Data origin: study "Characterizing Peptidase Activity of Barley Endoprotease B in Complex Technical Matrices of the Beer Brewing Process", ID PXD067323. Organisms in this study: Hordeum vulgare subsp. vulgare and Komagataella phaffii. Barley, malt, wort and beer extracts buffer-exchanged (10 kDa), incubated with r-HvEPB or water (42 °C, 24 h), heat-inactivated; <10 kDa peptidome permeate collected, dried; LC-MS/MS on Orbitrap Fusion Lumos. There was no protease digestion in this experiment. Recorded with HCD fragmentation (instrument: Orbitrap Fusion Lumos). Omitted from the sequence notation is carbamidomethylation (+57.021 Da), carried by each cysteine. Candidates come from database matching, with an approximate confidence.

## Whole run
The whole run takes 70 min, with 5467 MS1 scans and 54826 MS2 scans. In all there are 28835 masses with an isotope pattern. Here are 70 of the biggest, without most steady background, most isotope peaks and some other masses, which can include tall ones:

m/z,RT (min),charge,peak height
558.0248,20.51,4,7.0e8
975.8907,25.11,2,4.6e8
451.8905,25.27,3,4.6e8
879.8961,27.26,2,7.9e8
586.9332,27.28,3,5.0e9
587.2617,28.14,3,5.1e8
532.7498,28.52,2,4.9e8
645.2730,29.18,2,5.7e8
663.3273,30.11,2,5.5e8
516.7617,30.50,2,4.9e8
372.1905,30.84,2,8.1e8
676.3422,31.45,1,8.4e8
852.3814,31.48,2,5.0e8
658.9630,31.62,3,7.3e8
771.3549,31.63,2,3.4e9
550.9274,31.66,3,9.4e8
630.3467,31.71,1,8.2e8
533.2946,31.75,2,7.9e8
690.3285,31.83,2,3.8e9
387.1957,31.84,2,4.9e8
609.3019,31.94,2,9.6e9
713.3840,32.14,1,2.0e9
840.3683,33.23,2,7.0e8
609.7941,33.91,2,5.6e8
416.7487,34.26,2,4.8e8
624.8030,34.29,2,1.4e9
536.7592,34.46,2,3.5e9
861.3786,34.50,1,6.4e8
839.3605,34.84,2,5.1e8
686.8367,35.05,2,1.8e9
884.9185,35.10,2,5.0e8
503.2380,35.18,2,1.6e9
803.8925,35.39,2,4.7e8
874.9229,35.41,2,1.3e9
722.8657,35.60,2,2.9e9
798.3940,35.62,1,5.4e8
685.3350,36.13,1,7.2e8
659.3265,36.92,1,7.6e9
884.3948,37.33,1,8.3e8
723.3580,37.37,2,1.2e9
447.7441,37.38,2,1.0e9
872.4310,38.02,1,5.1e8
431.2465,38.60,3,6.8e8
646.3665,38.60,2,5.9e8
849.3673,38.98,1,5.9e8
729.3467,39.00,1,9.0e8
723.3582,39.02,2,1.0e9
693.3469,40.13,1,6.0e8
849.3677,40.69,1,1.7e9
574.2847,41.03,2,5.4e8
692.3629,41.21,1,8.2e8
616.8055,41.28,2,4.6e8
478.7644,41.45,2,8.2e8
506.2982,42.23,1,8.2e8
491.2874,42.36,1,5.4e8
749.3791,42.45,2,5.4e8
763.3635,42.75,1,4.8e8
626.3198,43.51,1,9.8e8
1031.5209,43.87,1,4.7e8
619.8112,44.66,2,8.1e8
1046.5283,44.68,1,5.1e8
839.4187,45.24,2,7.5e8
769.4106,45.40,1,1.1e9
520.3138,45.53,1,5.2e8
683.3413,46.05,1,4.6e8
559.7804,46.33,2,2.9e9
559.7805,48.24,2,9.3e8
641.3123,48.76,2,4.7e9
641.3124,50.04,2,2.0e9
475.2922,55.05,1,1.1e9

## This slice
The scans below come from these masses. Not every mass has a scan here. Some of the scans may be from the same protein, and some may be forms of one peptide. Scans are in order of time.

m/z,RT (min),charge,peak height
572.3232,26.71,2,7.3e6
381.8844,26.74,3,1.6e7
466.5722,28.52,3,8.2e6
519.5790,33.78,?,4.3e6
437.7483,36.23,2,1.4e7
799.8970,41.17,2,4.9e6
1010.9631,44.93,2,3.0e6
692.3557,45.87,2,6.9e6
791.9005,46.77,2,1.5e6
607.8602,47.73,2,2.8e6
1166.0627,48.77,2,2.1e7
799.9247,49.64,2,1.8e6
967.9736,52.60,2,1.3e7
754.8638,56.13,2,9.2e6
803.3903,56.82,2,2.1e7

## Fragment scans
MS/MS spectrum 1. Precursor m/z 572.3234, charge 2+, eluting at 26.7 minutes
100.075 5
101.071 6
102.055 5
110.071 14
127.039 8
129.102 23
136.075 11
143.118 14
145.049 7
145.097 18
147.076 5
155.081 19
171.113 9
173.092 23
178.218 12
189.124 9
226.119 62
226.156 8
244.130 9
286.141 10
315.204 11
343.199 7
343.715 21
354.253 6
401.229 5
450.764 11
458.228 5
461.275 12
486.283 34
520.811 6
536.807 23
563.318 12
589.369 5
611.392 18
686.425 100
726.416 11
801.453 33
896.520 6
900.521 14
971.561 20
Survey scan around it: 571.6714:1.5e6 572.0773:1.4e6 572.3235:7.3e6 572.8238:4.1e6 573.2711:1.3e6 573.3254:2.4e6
Annotation:
* 145.10 = a2
* 155.08 = b2-H2O
* 171.11 = y2-H2O
* 173.09 = b2
* 189.12 = y2
* 226.12 = b3-H2O
* 226.16 = internal PK
* 244.13 = b3
* 286.14 = internal AVD
* 315.20 = a4
* 343.20 = b4
* 343.72 = y7++
* 354.25 = internal PKK
* 401.23 = y8++
* 450.76 = y9++
* 458.23 = b5
* 461.28 = y5
* 486.28 = y10++
* 536.81 = y11++
* 563.32 = prec-H2O++
* 589.37 = y6
* 611.39 = internal PKKGSL
* 686.43 = y7
* 801.45 = y8
* 900.52 = y9
* 971.56 = y10
Likeliest peptide: ATAVDPKKGSLG
Est. probability: 0.99
From: Predicted protein (HvTIP1;1, D2KZ38, Hordeum vulgare)

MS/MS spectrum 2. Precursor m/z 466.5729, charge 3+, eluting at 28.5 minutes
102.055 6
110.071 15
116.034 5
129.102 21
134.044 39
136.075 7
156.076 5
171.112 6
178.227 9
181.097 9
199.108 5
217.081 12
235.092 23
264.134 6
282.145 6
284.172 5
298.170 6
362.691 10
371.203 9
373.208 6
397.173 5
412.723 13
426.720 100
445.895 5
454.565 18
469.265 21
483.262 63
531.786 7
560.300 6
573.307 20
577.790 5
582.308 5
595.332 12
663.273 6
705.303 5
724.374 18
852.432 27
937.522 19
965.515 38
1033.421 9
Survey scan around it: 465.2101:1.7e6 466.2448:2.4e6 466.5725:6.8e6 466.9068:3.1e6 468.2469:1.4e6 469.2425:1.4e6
Annotation:
* 102.06 = imm(E)
* 110.07 = imm(H)
* 116.03 = y1-H2O
* 134.04 = y1
* 171.11 = internal PT-CO
* 181.10 = internal PT-H2O
* 199.11 = internal PT
* 217.08 = y2-H2O
* 235.09 = y2
* 298.17 = b5++
* 362.69 = b6++
* 426.72 = b7++
* 483.26 = b8++
* 531.79 = b9++
* 573.31 = b10-H2O++
* 582.31 = b10++
* 595.33 = b5
* 724.37 = b6
* 852.43 = b7
* 937.52 = a8
* 965.52 = b8
Likeliest peptide: ISRTHEQLPTTD
Est. probability: 0.99
From: Predicted protein (HvTIP1;1, D2KZ38, Hordeum vulgare)

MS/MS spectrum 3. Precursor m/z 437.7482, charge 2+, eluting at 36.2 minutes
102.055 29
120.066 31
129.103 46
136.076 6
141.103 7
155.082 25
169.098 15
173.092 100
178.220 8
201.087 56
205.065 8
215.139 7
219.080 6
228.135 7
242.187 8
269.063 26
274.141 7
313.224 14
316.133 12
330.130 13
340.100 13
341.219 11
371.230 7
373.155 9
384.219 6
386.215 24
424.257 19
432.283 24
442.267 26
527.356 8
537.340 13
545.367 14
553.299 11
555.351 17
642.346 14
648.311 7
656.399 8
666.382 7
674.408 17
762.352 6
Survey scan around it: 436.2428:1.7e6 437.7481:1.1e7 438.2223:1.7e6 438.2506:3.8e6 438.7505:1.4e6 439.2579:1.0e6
Annotation:
* 102.06 = y1-H2O
* 120.07 = y1
* 173.09 = a2
* 201.09 = b2
* 215.14 = y2-H2O
* 242.19 = internal IK
* 313.22 = internal IKA
* 330.13 = b3
* 371.23 = internal EIK
* 432.28 = y4
* 442.27 = internal EIKA
* 527.36 = y5-H2O
* 545.37 = y5
* 553.30 = b5-H2O
* 642.35 = b6
* 656.40 = y6-H2O
* 674.41 = y6
Likeliest peptide: AEEIKALT
Est. probability: 0.90
From: Malate dehydrogenase (LOC123443983, A0A8I7B5H1, Hordeum vulgare)

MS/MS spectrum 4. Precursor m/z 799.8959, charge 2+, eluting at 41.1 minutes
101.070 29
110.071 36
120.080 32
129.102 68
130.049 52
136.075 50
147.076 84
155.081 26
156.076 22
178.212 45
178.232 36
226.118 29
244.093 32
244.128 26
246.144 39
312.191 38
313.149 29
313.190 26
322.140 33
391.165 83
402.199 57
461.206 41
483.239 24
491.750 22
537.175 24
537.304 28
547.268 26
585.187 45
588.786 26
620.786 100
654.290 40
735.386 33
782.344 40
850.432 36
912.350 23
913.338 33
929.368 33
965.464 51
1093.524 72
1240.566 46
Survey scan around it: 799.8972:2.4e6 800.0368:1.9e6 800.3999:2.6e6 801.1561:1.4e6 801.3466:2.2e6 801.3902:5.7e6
Annotation:
* 101.07 = imm(Q)
* 130.05 = y1-NH3
* 147.08 = y1
* 246.14 = y2
* 312.19 = b3
* 537.30 = b5
* 850.43 = b8
* 965.46 = b9
* 1093.52 = b10
* 1240.57 = b11
Likeliest peptide: TPLPQGQQDQM[+15.9949]LVQ
Est. probability: 0.99
From: a variant or close relative of B hordein (Q0PIV6, Hordeum vulgare)

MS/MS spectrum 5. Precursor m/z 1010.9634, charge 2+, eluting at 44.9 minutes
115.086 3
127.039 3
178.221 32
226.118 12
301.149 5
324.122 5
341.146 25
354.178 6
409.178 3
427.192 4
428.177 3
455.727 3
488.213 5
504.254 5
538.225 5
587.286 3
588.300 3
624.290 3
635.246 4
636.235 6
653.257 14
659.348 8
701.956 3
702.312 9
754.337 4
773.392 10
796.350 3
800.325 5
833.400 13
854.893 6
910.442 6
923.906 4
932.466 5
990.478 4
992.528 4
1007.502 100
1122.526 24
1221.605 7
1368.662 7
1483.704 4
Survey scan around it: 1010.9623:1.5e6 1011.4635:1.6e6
Annotation:
* 226.12 = internal PQ
* 341.15 = internal PQD
* 427.19 = internal NSPQ
* 428.18 = internal SPQD
* 455.73 = y9++
* 488.21 = internal PQDF
* 504.25 = y10++
* 538.23 = b5
* 587.29 = internal PQDFV
* 588.30 = y6
* 635.25 = b6-H2O
* 636.24 = b6-NH3
* 653.26 = b6
* 659.35 = y7
* 702.31 = internal PQDFVD
* 773.39 = y8
* 800.33 = b7
* 854.89 = y16++
* 910.44 = y9
* 923.91 = b17++
* 990.48 = y10-NH3
* 1007.50 = y10
* 1122.53 = y11
* 1221.61 = y12
* 1368.66 = y13
* 1483.70 = y14
Likeliest peptide: [-17.0265]-QNSPQDFVDPHNAARADVG
Est. probability: 0.99
From: Uncharacterized protein (LOC123398857, M0YU78, Hordeum vulgare)

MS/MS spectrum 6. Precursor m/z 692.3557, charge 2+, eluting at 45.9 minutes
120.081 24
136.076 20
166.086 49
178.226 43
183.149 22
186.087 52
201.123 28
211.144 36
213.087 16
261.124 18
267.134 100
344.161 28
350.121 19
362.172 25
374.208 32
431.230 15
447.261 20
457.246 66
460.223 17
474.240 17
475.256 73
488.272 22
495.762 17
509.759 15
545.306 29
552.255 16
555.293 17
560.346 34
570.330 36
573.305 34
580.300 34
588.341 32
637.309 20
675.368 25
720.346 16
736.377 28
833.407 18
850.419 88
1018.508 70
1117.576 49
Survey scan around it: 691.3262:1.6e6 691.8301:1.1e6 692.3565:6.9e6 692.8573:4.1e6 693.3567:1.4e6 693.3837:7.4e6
Annotation:
* 120.08 = imm(F)
* 166.09 = y1
* 186.09 = b2
* 267.13 = y2
* 474.24 = b10++
* 509.76 = b11++
* 637.31 = b7
* 736.38 = b8
* 850.42 = b9
* 1018.51 = b11
* 1117.58 = b12
Likeliest peptide: ANISGGHVNPAVTF
Est. probability: 0.99
From: Predicted protein (HvTIP1;1, D2KZ38, Hordeum vulgare)

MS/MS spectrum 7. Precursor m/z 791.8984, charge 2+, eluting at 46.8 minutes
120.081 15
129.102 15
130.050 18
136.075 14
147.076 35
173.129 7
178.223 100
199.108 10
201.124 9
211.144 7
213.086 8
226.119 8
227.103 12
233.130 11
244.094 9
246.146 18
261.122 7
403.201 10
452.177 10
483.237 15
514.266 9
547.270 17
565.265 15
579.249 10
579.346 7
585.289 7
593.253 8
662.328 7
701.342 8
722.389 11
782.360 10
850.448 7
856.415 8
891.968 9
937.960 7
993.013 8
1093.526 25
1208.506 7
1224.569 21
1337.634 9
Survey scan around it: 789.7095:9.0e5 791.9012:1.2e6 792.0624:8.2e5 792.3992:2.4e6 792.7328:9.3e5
Relative to scan 4, the neutral mass is about 15.99 Da lighter. Recurring here: that scan's b8, b10, y1 and y2. Shifted by that mass: that scan's b11 to 1224.57.
Annotation:
* 130.05 = y1-NH3
* 147.08 = y1
* 199.11 = b2
* 246.15 = y2
* 722.39 = b7
* 850.45 = b8
* 1093.53 = b10
* 1224.57 = b11
* 1337.63 = b12
Likeliest peptide: TPLPQGQQDQMLVQ
Est. probability: 0.99
From: a variant or close relative of B hordein (Q0PIV6, Hordeum vulgare)

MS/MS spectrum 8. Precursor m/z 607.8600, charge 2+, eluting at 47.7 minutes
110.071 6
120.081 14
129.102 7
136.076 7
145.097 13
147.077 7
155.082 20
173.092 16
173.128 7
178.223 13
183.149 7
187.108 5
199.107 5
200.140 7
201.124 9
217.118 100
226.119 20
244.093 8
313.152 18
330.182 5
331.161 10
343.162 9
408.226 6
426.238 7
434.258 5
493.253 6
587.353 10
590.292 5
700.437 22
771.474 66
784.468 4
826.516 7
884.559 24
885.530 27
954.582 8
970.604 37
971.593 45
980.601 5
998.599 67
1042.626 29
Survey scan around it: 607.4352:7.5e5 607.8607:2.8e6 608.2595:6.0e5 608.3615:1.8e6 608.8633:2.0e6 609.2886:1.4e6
Annotation:
* 145.10 = a2
* 155.08 = b2-H2O
* 173.09 = b2
* 173.13 = internal SI-CO
* 199.11 = y2-H2O
* 201.12 = internal SI
* 217.12 = y2
* 226.12 = b3-H2O
* 313.15 = b4-H2O
* 331.16 = b4
* 426.24 = b5-H2O
* 434.26 = b9-H2O++
* 587.35 = y5
* 700.44 = y6
* 771.47 = y7
* 784.47 = b8
* 884.56 = y8
* 970.60 = a10
* 971.59 = y9
* 998.60 = b10
* 1042.63 = y10
Likeliest peptide: ATASIALRTLPT
Est. probability: 0.99
From: a variant or close relative of B hordein (Q0PIV6, Hordeum vulgare)

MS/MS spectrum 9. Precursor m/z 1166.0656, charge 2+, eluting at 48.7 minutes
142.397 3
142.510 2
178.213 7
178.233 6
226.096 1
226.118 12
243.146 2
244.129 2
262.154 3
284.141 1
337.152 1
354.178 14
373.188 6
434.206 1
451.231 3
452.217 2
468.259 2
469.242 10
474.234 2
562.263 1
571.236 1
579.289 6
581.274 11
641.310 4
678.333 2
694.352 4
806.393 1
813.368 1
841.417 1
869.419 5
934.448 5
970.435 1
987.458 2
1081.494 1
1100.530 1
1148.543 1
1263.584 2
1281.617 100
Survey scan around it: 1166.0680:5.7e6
Annotation:
* 226.12 = y2-H2O
* 244.13 = y2
* 337.15 = b3
* 354.18 = y3-H2O
* 434.21 = b4
* 451.23 = y4-H2O
* 452.22 = y4-NH3
* 469.24 = y4
* 581.27 = b5
* 678.33 = b6
* 806.39 = b7
* 841.42 = y7
* 934.45 = b8
Likeliest peptide: [-17.0265]-QPQPFPQQPFPSQQPFPQQP
Est. probability: 0.90
From: B hordein (Q0PIV6, Hordeum vulgare)

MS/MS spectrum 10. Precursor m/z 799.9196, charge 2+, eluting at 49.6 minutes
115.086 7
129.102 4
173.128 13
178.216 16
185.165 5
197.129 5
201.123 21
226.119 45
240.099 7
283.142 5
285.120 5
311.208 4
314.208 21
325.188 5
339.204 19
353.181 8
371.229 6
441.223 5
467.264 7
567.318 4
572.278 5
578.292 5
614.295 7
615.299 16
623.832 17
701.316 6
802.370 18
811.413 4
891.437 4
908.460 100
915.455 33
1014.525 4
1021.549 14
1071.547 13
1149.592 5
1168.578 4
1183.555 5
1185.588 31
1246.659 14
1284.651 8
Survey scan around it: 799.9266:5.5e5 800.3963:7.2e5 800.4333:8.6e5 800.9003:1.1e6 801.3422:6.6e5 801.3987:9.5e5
Annotation:
* 240.10 = b2
* 285.12 = y2
* 325.19 = a3
* 339.20 = internal QLP
* 353.18 = b3
* 441.22 = y3
* 467.26 = internal QLPQ
* 578.29 = b5
* 623.83 = y10++
* 811.41 = y6
* 891.44 = y7-NH3
* 908.46 = y7
* 1021.55 = y8
* 1149.59 = y9
* 1246.66 = y10
Likeliest peptide: [-17.0265]-QQLPQIPEQIRHE
Est. probability: 0.50
Could also be: [-17.0265]-QQLPQIPEQLRHE (confidence 0.50)
These differ only by I and L, which have the same mass.
From: B hordein (Q0PIV6, Hordeum vulgare)

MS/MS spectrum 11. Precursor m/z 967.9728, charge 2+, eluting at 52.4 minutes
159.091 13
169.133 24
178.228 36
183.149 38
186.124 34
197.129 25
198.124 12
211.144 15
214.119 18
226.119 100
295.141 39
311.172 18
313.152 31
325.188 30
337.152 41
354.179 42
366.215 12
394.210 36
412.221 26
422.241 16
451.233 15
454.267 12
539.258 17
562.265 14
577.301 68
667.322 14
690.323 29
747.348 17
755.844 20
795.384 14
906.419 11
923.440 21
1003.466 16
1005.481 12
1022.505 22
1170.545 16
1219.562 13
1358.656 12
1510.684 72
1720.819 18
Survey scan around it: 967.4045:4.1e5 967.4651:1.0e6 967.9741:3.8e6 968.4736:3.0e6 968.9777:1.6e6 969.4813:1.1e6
Annotation:
* 337.15 = b3
* 562.27 = b5
* 577.30 = y5
* 690.32 = b6
* 747.35 = b7
* 1003.47 = b9
* 1358.66 = b12
Likeliest peptide: [-17.0265]-QPQPQQGQQQQVPQSVF
Est. probability: 0.90
From: a variant or close relative of B hordein (Q0PIV6, Hordeum vulgare)

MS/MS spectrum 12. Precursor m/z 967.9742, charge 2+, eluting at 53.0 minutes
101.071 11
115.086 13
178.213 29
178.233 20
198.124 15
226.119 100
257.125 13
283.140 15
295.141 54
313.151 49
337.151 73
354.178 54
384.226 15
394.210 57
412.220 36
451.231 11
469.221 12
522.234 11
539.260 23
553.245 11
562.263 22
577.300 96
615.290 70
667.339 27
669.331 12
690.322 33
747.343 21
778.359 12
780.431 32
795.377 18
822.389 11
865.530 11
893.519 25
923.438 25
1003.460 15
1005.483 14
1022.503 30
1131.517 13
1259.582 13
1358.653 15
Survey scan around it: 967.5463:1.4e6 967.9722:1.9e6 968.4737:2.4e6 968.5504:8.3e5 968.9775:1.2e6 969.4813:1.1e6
The same precursor as scan 11. The peaks in common include scan 11's b3, b5, b6, b7, b9, b12 and y5.
Annotation:
* 101.07 = imm(Q)
* 295.14 = internal PQS-H2O
* 313.15 = internal PQS
* 337.15 = b3
* 354.18 = internal QPQ
* 412.22 = internal VPQS
* 451.23 = internal PQPQ
* 539.26 = internal PQQGQ
* 562.26 = b5
* 577.30 = y5
* 690.32 = b6
* 747.34 = b7
* 1003.46 = b9
* 1131.52 = b10
* 1259.58 = b11
* 1358.65 = b12
Likeliest peptide: [-17.0265]-QPQPQQGQQQQVPQSVF
Est. probability: 0.99
From: a variant or close relative of B hordein (Q0PIV6, Hordeum vulgare)

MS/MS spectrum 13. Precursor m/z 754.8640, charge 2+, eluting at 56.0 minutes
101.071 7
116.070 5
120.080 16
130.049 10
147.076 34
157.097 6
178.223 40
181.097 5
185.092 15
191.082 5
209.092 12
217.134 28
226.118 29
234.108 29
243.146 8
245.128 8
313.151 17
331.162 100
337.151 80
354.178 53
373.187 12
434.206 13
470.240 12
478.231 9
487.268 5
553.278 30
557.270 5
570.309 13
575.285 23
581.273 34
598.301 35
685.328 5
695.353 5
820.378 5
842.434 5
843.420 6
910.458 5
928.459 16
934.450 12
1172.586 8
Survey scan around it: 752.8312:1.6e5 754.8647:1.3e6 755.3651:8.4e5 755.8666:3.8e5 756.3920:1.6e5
Against scan 9, the neutral mass is about 822.40 Da lighter. Recurring here: that scan's b3, b4, b5 and b8.
Annotation:
* 101.07 = imm(Q)
* 120.08 = imm(F)
* 130.05 = y1-NH3
* 147.08 = y1
* 157.10 = internal PS-CO
* 181.10 = a2
* 185.09 = internal PS
* 191.08 = b2-H2O
* 209.09 = b2
* 217.13 = internal PF-CO
* 226.12 = internal PQ
* 234.11 = y2
* 245.13 = internal PF
* 313.15 = y3-H2O
* 331.16 = y3
* 337.15 = b3
* 354.18 = internal PQQ
* 373.19 = internal QPF
* 434.21 = b4
* 470.24 = internal PQPF
* 478.23 = y4
* 553.28 = a5
* 557.27 = y5-H2O
* 575.29 = y5
* 581.27 = b5
* 598.30 = internal PFPQQ
* 685.33 = y6-H2O
* 695.35 = internal PQPFPQ
* 910.46 = y8-H2O
* 928.46 = y8
* 934.45 = b8
* 1172.59 = y10
Likeliest peptide: [-17.0265]-QPQPFPQQPFPSQ
Est. probability: 0.99
From: B hordein (Q0PIV6, Hordeum vulgare)

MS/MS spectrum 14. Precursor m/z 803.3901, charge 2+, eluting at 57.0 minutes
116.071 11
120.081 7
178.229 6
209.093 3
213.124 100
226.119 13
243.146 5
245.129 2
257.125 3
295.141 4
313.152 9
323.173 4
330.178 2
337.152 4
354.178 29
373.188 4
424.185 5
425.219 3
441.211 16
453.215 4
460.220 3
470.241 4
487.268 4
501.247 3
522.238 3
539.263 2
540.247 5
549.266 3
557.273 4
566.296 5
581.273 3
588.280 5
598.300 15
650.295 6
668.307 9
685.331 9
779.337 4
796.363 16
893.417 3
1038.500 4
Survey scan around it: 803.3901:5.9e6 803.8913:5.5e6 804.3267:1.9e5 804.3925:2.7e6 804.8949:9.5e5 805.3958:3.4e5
Annotation:
* 116.07 = y1
* 120.08 = imm(F)
* 209.09 = b2
* 213.12 = y2
* 226.12 = internal QP
* 245.13 = internal PF
* 257.13 = internal QQ
* 295.14 = internal PSQ-H2O
* 313.15 = internal PSQ
* 323.17 = y3-H2O
* 354.18 = internal QQP
* 373.19 = internal QPF
* 425.22 = a4
* 441.21 = internal PSQQ
* 453.22 = b4
* 460.22 = internal FPSQ
* 470.24 = internal QPFP
* 501.25 = internal QQPF
* 522.24 = b5-H2O
* 540.25 = b5
* 549.27 = y5-NH3
* 557.27 = internal PFPSQ
* 566.30 = y5
* 598.30 = internal PFPQQ
* 650.30 = b6-H2O
* 668.31 = b6
* 685.33 = internal PFPSQQ
* 779.34 = b7-NH3
* 796.36 = b7
* 893.42 = b8
Likeliest peptide: [-17.0265]-QPFPSQQPFPQQPP
Est. probability: 0.99
From: B hordein (Q0PIV6, Hordeum vulgare)

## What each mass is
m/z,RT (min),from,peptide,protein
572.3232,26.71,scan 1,ATAVDPKKGSLG,HvTIP1;1
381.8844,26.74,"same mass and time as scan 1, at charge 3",ATAVDPKKGSLG,HvTIP1;1
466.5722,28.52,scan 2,ISRTHEQLPTTD,HvTIP1;1
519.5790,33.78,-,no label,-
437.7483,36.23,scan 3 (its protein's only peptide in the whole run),AEEIKALT,Malate dehydrogenase (A0A8I7B5H1) (rests on one peptide)
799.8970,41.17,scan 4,TPLPQGQQDQM[+15.9949]LVQ,a variant or close relative of B hordein (Q0PIV6)
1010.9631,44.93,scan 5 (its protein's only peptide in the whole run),[-17.0265]-QNSPQDFVDPHNAARADVG,Uncharacterized protein (M0YU78) (rests on one peptide)
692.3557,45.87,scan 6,ANISGGHVNPAVTF,HvTIP1;1
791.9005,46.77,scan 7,TPLPQGQQDQMLVQ,a variant or close relative of B hordein (Q0PIV6)
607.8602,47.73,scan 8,ATASIALRTLPT,a variant or close relative of B hordein (Q0PIV6)
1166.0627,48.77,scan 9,[-17.0265]-QPQPFPQQPFPSQQPFPQQP,B hordein (Q0PIV6)
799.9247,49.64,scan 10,[-17.0265]-QQLPQIPEQIRHE (I or L uncertain),B hordein (Q0PIV6)
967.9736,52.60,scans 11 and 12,[-17.0265]-QPQPQQGQQQQVPQSVF,a variant or close relative of B hordein (Q0PIV6)
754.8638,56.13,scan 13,[-17.0265]-QPQPFPQQPFPSQ,B hordein (Q0PIV6)
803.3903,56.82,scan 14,[-17.0265]-QPFPSQQPFPQQPP,B hordein (Q0PIV6)

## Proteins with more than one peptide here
- Scans 1, 2 and 6: 3 peptides of Predicted protein (HvTIP1;1, D2KZ38, Hordeum vulgare). These scans cover residues 77-90, 160-171 and 238-249 of its 250 residues.
- Scans 4, 7, 8, 9, 10, 11, 12, 13 and 14: 7 peptides of B hordein (Q0PIV6, Hordeum vulgare) or of its close relatives.